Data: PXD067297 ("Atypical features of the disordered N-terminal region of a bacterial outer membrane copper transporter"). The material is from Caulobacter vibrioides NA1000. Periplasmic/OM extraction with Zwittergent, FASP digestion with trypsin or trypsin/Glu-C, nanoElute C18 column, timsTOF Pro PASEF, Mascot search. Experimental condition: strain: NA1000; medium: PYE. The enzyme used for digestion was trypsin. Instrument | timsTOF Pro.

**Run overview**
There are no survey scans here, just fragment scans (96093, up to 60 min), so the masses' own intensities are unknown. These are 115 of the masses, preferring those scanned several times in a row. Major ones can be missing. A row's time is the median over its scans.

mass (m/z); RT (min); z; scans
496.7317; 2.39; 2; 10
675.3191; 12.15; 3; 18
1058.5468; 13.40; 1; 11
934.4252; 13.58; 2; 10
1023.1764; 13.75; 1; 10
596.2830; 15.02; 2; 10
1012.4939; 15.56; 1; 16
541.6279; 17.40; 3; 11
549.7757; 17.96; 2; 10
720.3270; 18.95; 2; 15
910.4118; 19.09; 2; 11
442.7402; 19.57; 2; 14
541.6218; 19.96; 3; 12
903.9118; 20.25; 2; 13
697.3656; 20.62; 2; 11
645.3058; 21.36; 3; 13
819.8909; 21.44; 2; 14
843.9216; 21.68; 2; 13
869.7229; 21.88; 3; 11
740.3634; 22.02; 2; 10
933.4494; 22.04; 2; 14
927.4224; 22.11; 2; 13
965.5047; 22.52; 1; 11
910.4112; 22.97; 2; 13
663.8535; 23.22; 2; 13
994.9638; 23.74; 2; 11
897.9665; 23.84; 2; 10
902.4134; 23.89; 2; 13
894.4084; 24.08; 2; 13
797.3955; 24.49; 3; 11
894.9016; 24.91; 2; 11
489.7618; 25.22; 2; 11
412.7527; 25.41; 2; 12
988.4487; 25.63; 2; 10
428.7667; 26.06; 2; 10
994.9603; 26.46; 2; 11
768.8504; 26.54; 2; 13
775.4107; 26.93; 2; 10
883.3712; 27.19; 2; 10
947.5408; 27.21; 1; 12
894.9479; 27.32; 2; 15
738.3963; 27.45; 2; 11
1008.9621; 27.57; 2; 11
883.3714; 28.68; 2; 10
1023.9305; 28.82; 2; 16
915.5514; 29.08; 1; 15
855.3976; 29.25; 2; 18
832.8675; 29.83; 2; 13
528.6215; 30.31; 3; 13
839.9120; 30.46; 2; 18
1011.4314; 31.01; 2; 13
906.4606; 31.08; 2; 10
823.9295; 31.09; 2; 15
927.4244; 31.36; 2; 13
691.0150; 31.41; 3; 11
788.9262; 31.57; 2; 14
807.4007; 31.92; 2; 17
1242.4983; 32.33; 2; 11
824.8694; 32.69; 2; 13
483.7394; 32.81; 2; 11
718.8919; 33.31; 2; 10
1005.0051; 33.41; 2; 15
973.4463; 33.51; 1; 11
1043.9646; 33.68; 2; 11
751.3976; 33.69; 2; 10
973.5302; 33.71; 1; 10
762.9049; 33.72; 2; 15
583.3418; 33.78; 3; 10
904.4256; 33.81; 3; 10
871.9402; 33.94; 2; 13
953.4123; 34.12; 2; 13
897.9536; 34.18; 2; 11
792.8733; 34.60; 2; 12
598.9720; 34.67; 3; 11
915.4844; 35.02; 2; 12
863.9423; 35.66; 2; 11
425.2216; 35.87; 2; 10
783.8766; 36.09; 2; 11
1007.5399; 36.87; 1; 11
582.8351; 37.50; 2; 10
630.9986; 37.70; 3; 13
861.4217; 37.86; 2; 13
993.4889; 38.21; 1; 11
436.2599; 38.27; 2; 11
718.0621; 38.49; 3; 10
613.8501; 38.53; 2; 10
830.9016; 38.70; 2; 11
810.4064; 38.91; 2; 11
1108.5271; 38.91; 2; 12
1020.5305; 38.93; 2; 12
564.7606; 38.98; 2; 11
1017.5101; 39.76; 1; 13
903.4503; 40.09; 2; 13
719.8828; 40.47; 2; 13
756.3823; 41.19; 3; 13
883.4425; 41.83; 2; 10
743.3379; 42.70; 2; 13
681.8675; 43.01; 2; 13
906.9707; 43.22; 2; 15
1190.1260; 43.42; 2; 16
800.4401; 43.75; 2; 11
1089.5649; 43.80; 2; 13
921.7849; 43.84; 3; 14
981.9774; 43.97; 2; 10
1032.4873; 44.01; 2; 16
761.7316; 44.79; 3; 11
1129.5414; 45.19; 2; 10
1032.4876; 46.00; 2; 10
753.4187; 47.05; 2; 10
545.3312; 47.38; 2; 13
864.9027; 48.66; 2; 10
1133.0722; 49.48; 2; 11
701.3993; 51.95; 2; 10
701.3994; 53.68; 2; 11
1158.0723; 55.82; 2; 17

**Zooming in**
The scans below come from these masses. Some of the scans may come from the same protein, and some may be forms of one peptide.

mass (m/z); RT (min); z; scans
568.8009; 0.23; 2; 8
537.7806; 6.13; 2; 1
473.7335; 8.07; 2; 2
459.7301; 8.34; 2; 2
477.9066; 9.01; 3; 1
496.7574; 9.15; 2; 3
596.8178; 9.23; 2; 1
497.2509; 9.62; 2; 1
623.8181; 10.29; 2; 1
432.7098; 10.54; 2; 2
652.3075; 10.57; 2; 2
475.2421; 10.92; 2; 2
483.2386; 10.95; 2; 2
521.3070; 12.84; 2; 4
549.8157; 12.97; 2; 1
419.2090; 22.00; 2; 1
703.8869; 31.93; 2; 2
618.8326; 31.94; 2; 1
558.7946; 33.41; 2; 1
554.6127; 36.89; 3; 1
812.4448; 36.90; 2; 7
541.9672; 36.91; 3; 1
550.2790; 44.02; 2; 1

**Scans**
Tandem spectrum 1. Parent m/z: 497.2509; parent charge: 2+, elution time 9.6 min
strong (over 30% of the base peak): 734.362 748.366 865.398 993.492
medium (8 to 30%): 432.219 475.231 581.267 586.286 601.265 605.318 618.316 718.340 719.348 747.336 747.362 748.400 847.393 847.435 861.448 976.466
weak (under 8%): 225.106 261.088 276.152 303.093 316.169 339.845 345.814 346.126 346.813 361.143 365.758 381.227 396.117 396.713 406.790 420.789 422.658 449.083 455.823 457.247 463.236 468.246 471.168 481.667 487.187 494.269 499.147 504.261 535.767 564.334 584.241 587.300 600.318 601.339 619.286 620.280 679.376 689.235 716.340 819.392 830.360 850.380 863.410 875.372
Peptide matches:
- KMETEVQ(deam)K: confident, 99%
Fragment matches:
| m/z | ion |
|---|---|
| 276.152 | y2 |
| 504.261 | y4 |
| 587.300 | y5-H2O |
| 601.265 | b5-H2O |
| 605.318 | y5 |
| 619.286 | b5 |
| 716.340 | y6-H2O |
| 718.340 | b6 |
| 734.362 | y6 |
| 819.392 | a7 |
| 830.360 | b7-NH3 |
| 847.393 | b7 |
| 865.398 | y7 |
| 993.492 | p |

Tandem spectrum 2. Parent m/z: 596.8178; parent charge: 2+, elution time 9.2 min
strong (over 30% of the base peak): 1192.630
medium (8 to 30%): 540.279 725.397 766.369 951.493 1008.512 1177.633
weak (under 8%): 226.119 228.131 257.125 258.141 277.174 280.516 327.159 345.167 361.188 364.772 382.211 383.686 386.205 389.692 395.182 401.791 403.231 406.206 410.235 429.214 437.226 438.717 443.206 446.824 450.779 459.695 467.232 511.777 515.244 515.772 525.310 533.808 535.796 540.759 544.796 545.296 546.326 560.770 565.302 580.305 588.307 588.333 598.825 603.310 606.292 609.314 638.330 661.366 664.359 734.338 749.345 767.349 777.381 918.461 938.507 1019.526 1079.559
Peptide matches:
- IAGK(cam)YAEQQK: probable, 90%
Fragment matches:
| m/z | ion |
|---|---|
| 258.141 | y2-NH3 |
| 383.686 | y6 2+ |
| 386.205 | y3-NH3 |
| 403.231 | y3 |
| 406.206 | int. GK(cam)Y |
| 410.235 | b4-NH3 |
| 515.244 | y4-NH3 |
| 540.279 | y9 2+ |
| 588.307 | p-NH3 2+ |
| 603.310 | y5 |
| 661.366 | b6 |
| 749.345 | y6-NH3 |
| 766.369 | y6 |
| 918.461 | b8 |
| 951.493 | y7 |
| 1008.512 | y8 |
| 1079.559 | y9 |
| 1192.630 | p |

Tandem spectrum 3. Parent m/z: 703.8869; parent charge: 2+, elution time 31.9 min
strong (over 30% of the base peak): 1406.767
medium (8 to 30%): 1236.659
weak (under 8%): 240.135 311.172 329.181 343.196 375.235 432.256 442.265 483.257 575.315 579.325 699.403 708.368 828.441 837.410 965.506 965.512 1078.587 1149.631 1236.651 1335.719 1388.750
Peptide matches:
- AVSALKEEFGSLR: confident, 99%
Fragment matches:
| m/z | ion |
|---|---|
| 240.135 | b3-H2O |
| 311.172 | b4-H2O |
| 329.181 | b4 |
| 375.235 | y3 |
| 432.256 | y4 |
| 442.265 | b5 |
| 483.257 | y8 2+ |
| 575.315 | y10 2+ |
| 579.325 | y5 |
| 699.403 | b7 |
| 708.368 | y6 |
| 828.441 | b8 |
| 837.410 | y7 |
| 965.506 | y8 |
| 1078.587 | y9 |
| 1149.631 | y10 |
| 1236.659 | y11 |
| 1335.719 | y12 |
| 1406.767 | p |

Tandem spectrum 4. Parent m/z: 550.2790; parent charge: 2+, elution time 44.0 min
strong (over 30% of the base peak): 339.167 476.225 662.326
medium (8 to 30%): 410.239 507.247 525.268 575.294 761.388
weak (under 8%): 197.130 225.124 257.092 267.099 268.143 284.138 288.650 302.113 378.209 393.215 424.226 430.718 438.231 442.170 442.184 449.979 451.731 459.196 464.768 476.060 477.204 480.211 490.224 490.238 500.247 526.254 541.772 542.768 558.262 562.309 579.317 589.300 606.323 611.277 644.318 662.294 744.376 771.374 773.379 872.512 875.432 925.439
Peptide matches:
- (pyro)-QINVSVWDR: confident, 99%
Fragment matches:
| m/z | ion |
|---|---|
| 197.130 | a2 |
| 225.124 | b2 |
| 302.113 | int. WD |
| 339.167 | b3 |
| 410.239 | a4 |
| 438.231 | b4 |
| 459.196 | y3-NH3 |
| 476.225 | y3 |
| 525.268 | b5 |
| 541.772 | p-NH3 2+ |
| 558.262 | y4-NH3 |
| 575.294 | y4 |
| 606.323 | b6-H2O |
| 644.318 | y5-H2O |
| 662.326 | y5 |
| 744.376 | y6-NH3 |
| 761.388 | y6 |
| 875.432 | y7 |
| 925.439 | b8 |

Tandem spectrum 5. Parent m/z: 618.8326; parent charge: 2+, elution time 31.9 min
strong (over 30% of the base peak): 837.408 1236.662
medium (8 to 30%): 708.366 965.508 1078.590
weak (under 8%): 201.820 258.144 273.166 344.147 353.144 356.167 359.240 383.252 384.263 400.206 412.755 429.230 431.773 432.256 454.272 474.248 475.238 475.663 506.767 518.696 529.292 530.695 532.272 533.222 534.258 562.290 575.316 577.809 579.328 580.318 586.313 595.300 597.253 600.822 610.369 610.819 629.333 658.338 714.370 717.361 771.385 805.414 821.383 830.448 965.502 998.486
Compared with scan 3, the neutral mass is about 170.11 Da lighter. Recurring here: that scan's y4, y5, y6, y7, y8, y9 and y10 2+. Moved by the same mass: that scan's b7 to 529.292 (b5 here), b8 to 658.338 (b6 here).
Peptide matches:
- SALKEEFGSLR: confident, 99%
Fragment matches:
| m/z | ion |
|---|---|
| 258.144 | int. GSL |
| 432.256 | y4 |
| 474.248 | y8-H2O 2+ |
| 475.238 | b9 2+ |
| 529.292 | b5 |
| 534.258 | int. KEEF |
| 562.290 | y5-NH3 |
| 575.316 | y10 2+ |
| 579.328 | y5 |
| 658.338 | b6 |
| 708.366 | y6 |
| 805.414 | b7 |
| 837.408 | y7 |
| 965.508 | y8 |
| 1078.590 | y9 |
| 1236.662 | p |

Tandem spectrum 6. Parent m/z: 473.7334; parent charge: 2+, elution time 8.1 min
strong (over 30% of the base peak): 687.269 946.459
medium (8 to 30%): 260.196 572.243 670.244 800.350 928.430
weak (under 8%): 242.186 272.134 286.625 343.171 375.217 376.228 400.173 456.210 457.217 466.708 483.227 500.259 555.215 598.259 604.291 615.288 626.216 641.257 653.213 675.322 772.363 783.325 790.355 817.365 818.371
Peptide matches:
- RDANDDLK: confident, 99%
Fragment matches:
| m/z | ion |
|---|---|
| 242.186 | y2-H2O |
| 260.196 | y2 |
| 272.134 | b2 |
| 286.625 | b5 2+ |
| 343.171 | b3 |
| 375.217 | y3 |
| 457.217 | b4 |
| 555.215 | b5-NH3 |
| 572.243 | b5 |
| 604.291 | y5 |
| 670.244 | b6-NH3 |
| 675.322 | y6 |
| 687.269 | b6 |
| 783.325 | b7-NH3 |
| 790.355 | y7 |
| 800.350 | b7 |
| 946.459 | p |

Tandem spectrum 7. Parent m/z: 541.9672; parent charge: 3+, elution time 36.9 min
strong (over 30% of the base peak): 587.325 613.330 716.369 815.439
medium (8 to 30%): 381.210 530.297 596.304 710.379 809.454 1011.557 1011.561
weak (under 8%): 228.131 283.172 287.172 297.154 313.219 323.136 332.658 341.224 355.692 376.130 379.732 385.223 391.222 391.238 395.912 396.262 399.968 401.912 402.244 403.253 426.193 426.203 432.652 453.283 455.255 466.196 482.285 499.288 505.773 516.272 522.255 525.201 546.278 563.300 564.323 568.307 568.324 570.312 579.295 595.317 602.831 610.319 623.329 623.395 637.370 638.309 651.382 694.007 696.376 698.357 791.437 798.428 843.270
Peptide matches:
- ASGLGLNPVVEGQNLR: confident, 99%
Fragment matches:
| m/z | ion |
|---|---|
| 385.223 | y3-NH3 |
| 402.244 | y3 |
| 499.288 | b6 |
| 530.297 | y4 |
| 563.300 | y10 2+ |
| 587.325 | y5 |
| 595.317 | b7-H2O |
| 596.304 | b7-NH3 |
| 610.319 | int. PVVEGQ |
| 613.330 | b7 |
| 696.376 | y13-NH3 2+ |
| 698.357 | y6-H2O |
| 710.379 | b8 |
| 716.369 | y6 |
| 791.437 | b9-H2O |
| 809.454 | b9 |
| 815.439 | y7 |
| 1011.557 | y9 |

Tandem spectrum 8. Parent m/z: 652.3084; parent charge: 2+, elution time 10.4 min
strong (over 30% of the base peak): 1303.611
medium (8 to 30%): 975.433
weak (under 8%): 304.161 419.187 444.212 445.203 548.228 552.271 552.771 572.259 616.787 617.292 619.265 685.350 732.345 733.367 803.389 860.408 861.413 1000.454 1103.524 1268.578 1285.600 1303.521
Peptide matches:
- AEKDGAIAEDER: confident, 99%
Fragment matches:
| m/z | ion |
|---|---|
| 304.161 | y2 |
| 419.187 | y3 |
| 444.212 | b4 |
| 548.228 | y4 |
| 552.271 | y10 2+ |
| 552.771 | y10 2+ iso1 |
| 572.259 | b6 |
| 616.787 | y11 2+ |
| 617.292 | y11 2+ iso1 |
| 619.265 | y5 |
| 685.350 | b7 |
| 732.345 | y6 |
| 803.389 | y7 |
| 860.408 | y8 |
| 975.433 | y9 |
| 1000.454 | b10 |
| 1103.524 | y10 |
| 1303.611 | p |

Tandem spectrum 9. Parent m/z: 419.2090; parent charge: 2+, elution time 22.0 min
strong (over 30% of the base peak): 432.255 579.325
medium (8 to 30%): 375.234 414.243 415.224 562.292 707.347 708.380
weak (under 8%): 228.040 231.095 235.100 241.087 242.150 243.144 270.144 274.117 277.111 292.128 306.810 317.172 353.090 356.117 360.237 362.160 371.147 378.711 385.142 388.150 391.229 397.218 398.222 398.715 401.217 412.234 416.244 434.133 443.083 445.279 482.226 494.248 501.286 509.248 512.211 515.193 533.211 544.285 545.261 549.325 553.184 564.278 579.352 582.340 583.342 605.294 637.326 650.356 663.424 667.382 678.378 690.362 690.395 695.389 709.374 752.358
Relative to scan 5, this peptide measures about 399.25 Da lighter. Shared peaks include that scan's y4, y5 and y6.
Peptide matches:
- EEFGSLR: confident, 98%
Fragment matches:
| m/z | ion |
|---|---|
| 231.095 | a2 |
| 241.087 | b2-H2O |
| 274.117 | int. FGS-H2O |
| 292.128 | int. FGS |
| 375.234 | y3 |
| 388.150 | b3-H2O |
| 414.243 | y4-H2O |
| 415.224 | y4-NH3 |
| 432.255 | y4 |
| 562.292 | y5-NH3 |
| 579.325 | y5 |
| 690.362 | y6-H2O |
| 708.380 | y6 |

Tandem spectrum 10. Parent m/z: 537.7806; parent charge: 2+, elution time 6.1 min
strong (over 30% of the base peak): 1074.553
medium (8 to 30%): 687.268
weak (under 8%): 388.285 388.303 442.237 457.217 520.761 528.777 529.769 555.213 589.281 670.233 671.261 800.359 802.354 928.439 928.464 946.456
Relative to scan 6, the neutral mass is about 128.09 Da heavier. Recurring here: that scan's b4, b6 and b7. Shifted by that mass: scan 6's y2 to 388.285 (y3 here).
Peptide matches:
- RDANDDLKK: confident, 99%
Fragment matches:
| m/z | ion |
|---|---|
| 388.285 | y3 |
| 457.217 | b4 |
| 528.777 | p-H2O 2+ |
| 555.213 | b5-NH3 |
| 670.233 | b6-NH3 |
| 687.268 | b6 |
| 800.359 | b7 |
| 928.439 | b8 |
| 1074.553 | p |

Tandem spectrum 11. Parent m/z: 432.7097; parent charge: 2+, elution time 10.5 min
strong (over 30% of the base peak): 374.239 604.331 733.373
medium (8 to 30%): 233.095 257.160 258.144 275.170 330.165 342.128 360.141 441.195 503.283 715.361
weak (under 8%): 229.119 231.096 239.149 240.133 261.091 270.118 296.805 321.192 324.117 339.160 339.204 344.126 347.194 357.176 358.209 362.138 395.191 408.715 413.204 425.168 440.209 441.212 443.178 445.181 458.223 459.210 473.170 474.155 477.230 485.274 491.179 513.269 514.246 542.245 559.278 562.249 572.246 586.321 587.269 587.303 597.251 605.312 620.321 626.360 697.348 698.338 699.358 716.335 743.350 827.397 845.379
Peptide matches:
- METEVQK: confident, 99%
Fragment matches:
| m/z | ion |
|---|---|
| 229.119 | int. EV |
| 231.096 | int. ET |
| 233.095 | a2 |
| 257.160 | y2-H2O |
| 258.144 | y2-NH3 |
| 261.091 | b2 |
| 275.170 | y2 |
| 330.165 | int. TEV |
| 342.128 | int. ETE-H2O |
| 344.126 | b3-H2O |
| 357.176 | int. EVQ |
| 360.141 | int. ETE |
| 362.138 | b3 |
| 374.239 | y3 |
| 458.223 | int. TEVQ |
| 459.210 | int. ETEV |
| 473.170 | b4-H2O |
| 485.274 | y4-H2O |
| 491.179 | b4 |
| 503.283 | y4 |
| 586.321 | y5-H2O |
| 587.303 | y5-NH3 |
| 604.331 | y5 |
| 715.361 | y6-H2O |
| 733.373 | y6 |

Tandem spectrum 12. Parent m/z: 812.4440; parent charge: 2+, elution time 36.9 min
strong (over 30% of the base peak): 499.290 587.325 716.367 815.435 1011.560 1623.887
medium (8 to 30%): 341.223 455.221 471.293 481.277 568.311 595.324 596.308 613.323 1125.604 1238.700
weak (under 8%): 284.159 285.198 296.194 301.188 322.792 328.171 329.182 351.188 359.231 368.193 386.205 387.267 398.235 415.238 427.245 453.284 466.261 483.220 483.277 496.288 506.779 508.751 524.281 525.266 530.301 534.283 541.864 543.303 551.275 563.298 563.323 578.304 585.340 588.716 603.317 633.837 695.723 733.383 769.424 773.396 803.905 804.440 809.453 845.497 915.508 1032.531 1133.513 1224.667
Same neutral mass as scan 7, in a different charge state and at about the same time. Recurring here: scan 7's b7, b9, y4, y5, y6, y7, y9 and y10 2+.
Peptide matches:
- ASGLGLNPVVEGQNLR: confident, 99%
Fragment matches:
| m/z | ion |
|---|---|
| 296.194 | int. PVV |
| 301.188 | a4 |
| 329.182 | b4 |
| 368.193 | b5-H2O |
| 386.205 | b5 |
| 471.293 | a6 |
| 481.277 | b6-H2O |
| 499.290 | b6 |
| 530.301 | y4 |
| 563.298 | y10 2+ |
| 587.325 | y5 |
| 595.324 | b7-H2O |
| 596.308 | b7-NH3 |
| 613.323 | b7 |
| 716.367 | y6 |
| 809.453 | b9 |
| 815.435 | y7 |
| 1011.560 | y9 |
| 1125.604 | y10 |
| 1238.700 | y11 |
| 1623.887 | p |

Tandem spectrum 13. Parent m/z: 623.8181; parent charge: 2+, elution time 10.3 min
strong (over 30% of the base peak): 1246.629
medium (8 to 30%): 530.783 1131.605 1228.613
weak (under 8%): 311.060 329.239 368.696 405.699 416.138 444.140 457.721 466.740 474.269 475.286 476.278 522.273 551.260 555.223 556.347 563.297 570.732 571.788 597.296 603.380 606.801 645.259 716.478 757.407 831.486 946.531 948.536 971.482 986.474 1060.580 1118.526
Peptide matches:
- DANDDLKKAEK: confident, 99%
Fragment matches:
| m/z | ion |
|---|---|
| 416.138 | b4 |
| 475.286 | y4 |
| 522.273 | y9-NH3 2+ |
| 530.783 | y9 2+ |
| 603.380 | y5 |
| 716.478 | y6 |
| 831.486 | y7 |
| 946.531 | y8 |
| 971.482 | b9 |
| 1060.580 | y9 |
| 1131.605 | y10 |
| 1246.629 | p |

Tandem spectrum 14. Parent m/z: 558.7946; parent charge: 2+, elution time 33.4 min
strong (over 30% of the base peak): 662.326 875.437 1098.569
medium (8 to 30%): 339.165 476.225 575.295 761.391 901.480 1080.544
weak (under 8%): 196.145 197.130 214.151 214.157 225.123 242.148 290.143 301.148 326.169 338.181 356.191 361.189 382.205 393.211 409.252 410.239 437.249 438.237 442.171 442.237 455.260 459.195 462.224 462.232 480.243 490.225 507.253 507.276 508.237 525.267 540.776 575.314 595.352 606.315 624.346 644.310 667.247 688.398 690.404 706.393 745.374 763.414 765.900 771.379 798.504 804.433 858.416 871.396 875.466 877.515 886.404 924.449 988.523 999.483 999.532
Against scan 4, this peptide measures about 17.03 Da heavier. The peaks in common include that scan's y3, y4, y5, y6 and y7. Moved by the same mass: that scan's b2 to 242.148, b3 to 356.191, b4 to 455.260.
Peptide matches:
- QINVSVWDR: confident, 99%
Fragment matches:
| m/z | ion |
|---|---|
| 214.157 | a2 |
| 225.123 | b2-NH3 |
| 242.148 | b2 |
| 290.143 | y2 |
| 301.148 | int. NVS |
| 338.181 | b3-H2O |
| 339.165 | b3-NH3 |
| 356.191 | b3 |
| 437.249 | b4-H2O |
| 438.237 | b4-NH3 |
| 455.260 | b4 |
| 459.195 | y3-NH3 |
| 476.225 | y3 |
| 525.267 | b5-NH3 |
| 575.295 | y4 |
| 624.346 | b6-NH3 |
| 644.310 | y5-H2O |
| 662.326 | y5 |
| 761.391 | y6 |
| 858.416 | y7-NH3 |
| 875.437 | y7 |
| 924.449 | b8-H2O |
| 988.523 | y8 |

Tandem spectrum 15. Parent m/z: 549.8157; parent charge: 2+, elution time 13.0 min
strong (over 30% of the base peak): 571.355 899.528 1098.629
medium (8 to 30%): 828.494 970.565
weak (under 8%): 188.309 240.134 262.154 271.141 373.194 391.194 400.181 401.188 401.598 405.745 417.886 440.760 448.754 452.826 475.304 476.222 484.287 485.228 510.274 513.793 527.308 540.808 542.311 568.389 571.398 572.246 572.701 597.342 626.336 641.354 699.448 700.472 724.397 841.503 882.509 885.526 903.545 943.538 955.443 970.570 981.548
Peptide matches:
- (cam)-AAAEKPVLSR: likely, 80%
Fragment matches:
| m/z | ion |
|---|---|
| 262.154 | y2 |
| 271.141 | b3 |
| 400.181 | b4 |
| 405.745 | y7-H2O 2+ |
| 510.274 | b5-H2O |
| 540.808 | p-H2O 2+ |
| 571.355 | y5 |
| 699.448 | y6 |
| 724.397 | b7 |
| 828.494 | y7 |
| 882.509 | y8-NH3 |
| 899.528 | y8 |
| 970.570 | y9 |
| 1098.629 | p |

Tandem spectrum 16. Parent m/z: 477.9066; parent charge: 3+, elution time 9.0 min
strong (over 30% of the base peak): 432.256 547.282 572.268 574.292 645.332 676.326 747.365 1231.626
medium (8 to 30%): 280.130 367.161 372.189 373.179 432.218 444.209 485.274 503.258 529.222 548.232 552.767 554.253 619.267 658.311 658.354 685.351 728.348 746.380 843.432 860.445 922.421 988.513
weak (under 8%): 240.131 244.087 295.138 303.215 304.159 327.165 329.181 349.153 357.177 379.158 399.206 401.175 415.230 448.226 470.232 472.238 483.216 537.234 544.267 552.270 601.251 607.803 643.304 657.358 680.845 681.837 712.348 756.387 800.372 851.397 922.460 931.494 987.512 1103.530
Against scan 8, this peptide measures about 128.10 Da heavier. Recurring here: that scan's b4, b6 and b7. Shifted by that mass: scan 8's y2 to 432.256 (y3 here), y3 to 547.282 (y4 here), y4 to 676.326 (y5 here), y5 to 747.365 (y6 here), y6 to 860.445 (y7 here).
Peptide matches:
- AEKDGAIAEDERK: confident, 99%
Fragment matches:
| m/z | ion |
|---|---|
| 303.215 | y2 |
| 329.181 | b3 |
| 357.177 | int. DGAI |
| 372.189 | int. KDGA |
| 401.175 | int. DER |
| 415.230 | y3-NH3 |
| 432.256 | y3 |
| 444.209 | b4 |
| 483.216 | b5-H2O |
| 547.282 | y4 |
| 552.270 | y10 2+ |
| 552.767 | y10 2+ iso1 |
| 554.253 | b6-H2O |
| 572.268 | b6 |
| 607.803 | y11-NH3 2+ |
| 643.304 | b12 2+ |
| 657.358 | a7 |
| 658.311 | y5-H2O |
| 676.326 | y5 |
| 680.845 | y12 2+ |
| 685.351 | b7 |
| 747.365 | y6 |
| 756.387 | b8 |
| 860.445 | y7 |
| 988.513 | y9 |
| 1103.530 | y10 |
| 1231.626 | y11 |

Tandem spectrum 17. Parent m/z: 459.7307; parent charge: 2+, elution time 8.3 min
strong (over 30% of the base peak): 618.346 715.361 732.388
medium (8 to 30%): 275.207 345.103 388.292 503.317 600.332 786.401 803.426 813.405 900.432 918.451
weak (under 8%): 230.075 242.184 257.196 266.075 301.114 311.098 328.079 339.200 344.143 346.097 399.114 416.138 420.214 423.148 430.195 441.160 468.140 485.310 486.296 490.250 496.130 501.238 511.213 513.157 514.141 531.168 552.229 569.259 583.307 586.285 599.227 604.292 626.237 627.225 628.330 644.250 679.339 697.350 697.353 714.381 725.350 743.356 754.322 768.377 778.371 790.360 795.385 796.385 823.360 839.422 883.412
Relative to scan 10, this peptide measures about 156.10 Da lighter. Shared peaks include scan 10's y3. Moved by the same mass: scan 10's b4 to 301.114 (b3 here), b6 to 531.168 (b5 here), b7 to 644.250 (b6 here).
Peptide matches:
- DANDDLKK: confident, 99%
Fragment matches:
| m/z | ion |
|---|---|
| 230.075 | int. ND |
| 242.184 | int. LK |
| 257.196 | y2-H2O |
| 275.207 | y2 |
| 301.114 | b3 |
| 344.143 | int. DDL |
| 345.103 | int. NDD |
| 388.292 | y3 |
| 399.114 | b4-NH3 |
| 416.138 | b4 |
| 485.310 | y4-H2O |
| 486.296 | y4-NH3 |
| 503.317 | y4 |
| 513.157 | b5-H2O |
| 514.141 | b5-NH3 |
| 531.168 | b5 |
| 600.332 | y5-H2O |
| 618.346 | y5 |
| 626.237 | b6-H2O |
| 627.225 | b6-NH3 |
| 644.250 | b6 |
| 714.381 | y6-H2O |
| 715.361 | y6-NH3 |
| 732.388 | y6 |
| 786.401 | y7-NH3 |
| 803.426 | y7 |
| 918.451 | p |

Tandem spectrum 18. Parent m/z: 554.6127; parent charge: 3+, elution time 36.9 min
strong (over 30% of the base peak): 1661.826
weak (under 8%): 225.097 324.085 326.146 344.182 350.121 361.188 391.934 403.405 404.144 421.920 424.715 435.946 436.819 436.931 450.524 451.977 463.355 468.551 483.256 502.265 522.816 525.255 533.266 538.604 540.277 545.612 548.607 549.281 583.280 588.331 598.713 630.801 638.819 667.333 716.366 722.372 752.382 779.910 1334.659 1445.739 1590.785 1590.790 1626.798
Peptide matches:
- ASGLGLNPVVEGQNLR and a calcium ion in place of two protons (+37.947 Da), position not fixed by the fragments: possible, 40%
Fragment matches:
| m/z | ion |
|---|---|
| 525.255 | y9 2+ |
| 548.607 | p-H2O 3+ |
| 638.819 | y11 2+ |
| 667.333 | y12 2+ |
| 752.382 | y14 2+ |
| 1590.790 | y15 |
| 1661.826 | p |

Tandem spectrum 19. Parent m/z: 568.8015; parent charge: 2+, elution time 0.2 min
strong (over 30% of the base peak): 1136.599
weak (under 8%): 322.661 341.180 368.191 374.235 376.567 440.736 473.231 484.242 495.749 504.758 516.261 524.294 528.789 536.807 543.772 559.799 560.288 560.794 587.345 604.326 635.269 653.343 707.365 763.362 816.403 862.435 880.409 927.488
Relative to scan 11, this peptide measures about 272.18 Da heavier. The peaks in common include that scan's y3 and y5. Shifted by that mass: scan 11's b4 to 763.362 (b6 here).
Peptide matches:
- KKM(ox)ETEVQK: probable, 90%
Fragment matches:
| m/z | ion |
|---|---|
| 374.235 | y3 |
| 495.749 | b8 2+ |
| 504.758 | y8 2+ |
| 559.799 | p-H2O 2+ |
| 560.288 | p-NH3 2+ |
| 604.326 | y5 |
| 763.362 | b6 |
| 816.403 | y7-CH4SO |
| 862.435 | b7 |
| 880.409 | y7 |
| 1136.599 | p |

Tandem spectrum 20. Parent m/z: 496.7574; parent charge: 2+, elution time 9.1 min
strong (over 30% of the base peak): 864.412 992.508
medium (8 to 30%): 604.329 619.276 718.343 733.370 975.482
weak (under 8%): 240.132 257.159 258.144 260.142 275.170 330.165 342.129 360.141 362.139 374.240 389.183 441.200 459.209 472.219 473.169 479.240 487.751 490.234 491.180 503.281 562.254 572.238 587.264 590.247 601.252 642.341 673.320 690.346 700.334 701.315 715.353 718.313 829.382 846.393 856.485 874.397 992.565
Compared with scan 1, the neutral mass is about 0.99 Da lighter. Shared peaks include scan 1's b5 and b6. Moved by the same mass: that scan's b7 to 846.393, y2 to 275.170, y4 to 503.281, y5 to 604.329, y6 to 733.370.
Peptide matches:
- KMETEVQK: confident, 99%
Fragment matches:
| m/z | ion |
|---|---|
| 257.159 | y2-H2O |
| 258.144 | y2-NH3 |
| 260.142 | b2 |
| 275.170 | y2 |
| 330.165 | int. TEV |
| 342.129 | int. ETE-H2O |
| 360.141 | int. ETE |
| 362.139 | int. MET |
| 374.240 | y3 |
| 389.183 | b3 |
| 459.209 | int. ETEV |
| 472.219 | b4-H2O |
| 487.751 | p-H2O 2+ |
| 490.234 | b4 |
| 491.180 | int. METE |
| 503.281 | y4 |
| 604.329 | y5 |
| 619.276 | b5 |
| 690.346 | a6 |
| 700.334 | b6-H2O |
| 701.315 | b6-NH3 |
| 715.353 | y6-H2O |
| 718.343 | b6 |
| 733.370 | y6 |
| 829.382 | b7-NH3 |
| 846.393 | b7 |
| 864.412 | y7 |
| 992.508 | p |

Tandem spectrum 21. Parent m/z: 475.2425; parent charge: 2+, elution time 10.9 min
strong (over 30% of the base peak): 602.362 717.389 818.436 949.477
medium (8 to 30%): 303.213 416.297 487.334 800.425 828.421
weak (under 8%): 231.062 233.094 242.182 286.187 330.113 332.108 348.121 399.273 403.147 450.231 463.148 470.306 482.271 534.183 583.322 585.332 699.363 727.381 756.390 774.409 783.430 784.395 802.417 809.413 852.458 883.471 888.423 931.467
Peptide matches:
- MTDDAIKR: confident, 99%
Fragment matches:
| m/z | ion |
|---|---|
| 231.062 | int. DD |
| 233.094 | b2 |
| 286.187 | y2-NH3 |
| 303.213 | y2 |
| 330.113 | b3-H2O |
| 332.108 | int. TDD |
| 348.121 | b3 |
| 399.273 | y3-NH3 |
| 403.147 | int. TDDA |
| 416.297 | y3 |
| 463.148 | b4 |
| 470.306 | y4-NH3 |
| 487.334 | y4 |
| 534.183 | b5 |
| 585.332 | y5-NH3 |
| 602.362 | y5 |
| 717.389 | y6 |
| 800.425 | y7-H2O |
| 818.436 | y7 |
| 949.477 | p |

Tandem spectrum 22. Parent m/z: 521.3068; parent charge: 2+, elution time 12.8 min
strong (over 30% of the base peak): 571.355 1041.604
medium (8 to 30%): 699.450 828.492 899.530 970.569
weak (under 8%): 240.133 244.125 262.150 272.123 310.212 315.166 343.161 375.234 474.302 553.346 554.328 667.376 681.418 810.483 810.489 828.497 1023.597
Peptide matches:
- AAAEKPVLSR: confident, 99%
Fragment matches:
| m/z | ion |
|---|---|
| 262.150 | y2 |
| 272.123 | int. AAE |
| 310.212 | int. PVL |
| 315.166 | a4 |
| 343.161 | b4 |
| 375.234 | y3 |
| 474.302 | y4 |
| 553.346 | y5-H2O |
| 554.328 | y5-NH3 |
| 571.355 | y5 |
| 667.376 | b7 |
| 699.450 | y6 |
| 810.483 | y7-H2O |
| 828.492 | y7 |
| 899.530 | y8 |
| 970.569 | y9 |
| 1041.604 | p |

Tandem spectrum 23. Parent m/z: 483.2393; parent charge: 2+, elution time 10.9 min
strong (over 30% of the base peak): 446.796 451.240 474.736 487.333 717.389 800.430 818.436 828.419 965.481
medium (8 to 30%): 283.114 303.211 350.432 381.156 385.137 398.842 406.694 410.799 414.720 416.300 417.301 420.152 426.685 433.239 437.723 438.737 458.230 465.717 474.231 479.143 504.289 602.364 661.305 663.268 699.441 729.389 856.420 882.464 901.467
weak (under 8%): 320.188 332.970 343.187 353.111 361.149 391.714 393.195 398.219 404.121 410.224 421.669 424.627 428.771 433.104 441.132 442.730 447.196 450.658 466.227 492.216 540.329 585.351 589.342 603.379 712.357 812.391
Against scan 21, this peptide measures about 15.99 Da heavier. The peaks in common include that scan's y2, y3, y4, y5, y6 and y7. Shifted by that mass: scan 21's b4 to 479.143.
Peptide matches:
- M(ox)TDDAIKR: confident, 99%
Fragment matches:
| m/z | ion |
|---|---|
| 303.211 | y2 |
| 416.300 | y3 |
| 451.240 | p-CH4SO 2+ |
| 474.231 | p-H2O 2+ |
| 479.143 | b4 |
| 487.333 | y4 |
| 602.364 | y5 |
| 663.268 | b6 |
| 717.389 | y6 |
| 800.430 | y7-H2O |
| 818.436 | y7 |

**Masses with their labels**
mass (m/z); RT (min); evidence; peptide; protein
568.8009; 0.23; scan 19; KKM(ox)ETEVQK; frr
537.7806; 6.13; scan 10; RDANDDLKK; frr
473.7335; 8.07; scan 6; RDANDDLK; frr
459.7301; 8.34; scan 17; DANDDLKK; frr
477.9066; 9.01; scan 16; AEKDGAIAEDERK; frr
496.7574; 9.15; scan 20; KMETEVQK; frr
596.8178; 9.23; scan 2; IAGK(cam)YAEQQK; frr
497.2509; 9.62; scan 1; KMETEVQ(deam)K; frr
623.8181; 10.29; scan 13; DANDDLKKAEK; frr
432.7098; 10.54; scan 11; METEVQK; frr
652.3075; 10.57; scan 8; AEKDGAIAEDER; frr
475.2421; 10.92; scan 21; MTDDAIKR; frr
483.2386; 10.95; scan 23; M(ox)TDDAIKR; frr
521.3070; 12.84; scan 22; AAAEKPVLSR; frr
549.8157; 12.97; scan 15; (cam)-AAAEKPVLSR (uncertain); frr, if the peptide is right
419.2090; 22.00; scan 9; EEFGSLR; frr
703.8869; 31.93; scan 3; AVSALKEEFGSLR; frr
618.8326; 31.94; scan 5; SALKEEFGSLR; frr
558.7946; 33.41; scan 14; QINVSVWDR; frr
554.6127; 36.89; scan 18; ASGLGLNPVVEGQNLR with a calcium ion in place of two protons (+37.947 Da) (unlocalised) (only a guess); frr, if the peptide is right
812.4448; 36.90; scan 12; ASGLGLNPVVEGQNLR; frr
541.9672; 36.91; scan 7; ASGLGLNPVVEGQNLR; frr
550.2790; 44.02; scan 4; (pyro)-QINVSVWDR; frr

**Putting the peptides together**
- Scans 1, 2, 3, 4, 5, 6, 7, 8, 9, 10, 11, 12, 13, 14, 16, 17, 19, 20, 21, 22 and 23: 17 peptides of Ribosome-recycling factor (frr, B8GWS0). These scans cover residues 2-11, 19-31, 67-75, 87-102, 119-128 and 136-173 of its 188 residues. Scans 15 and 18 may belong here too.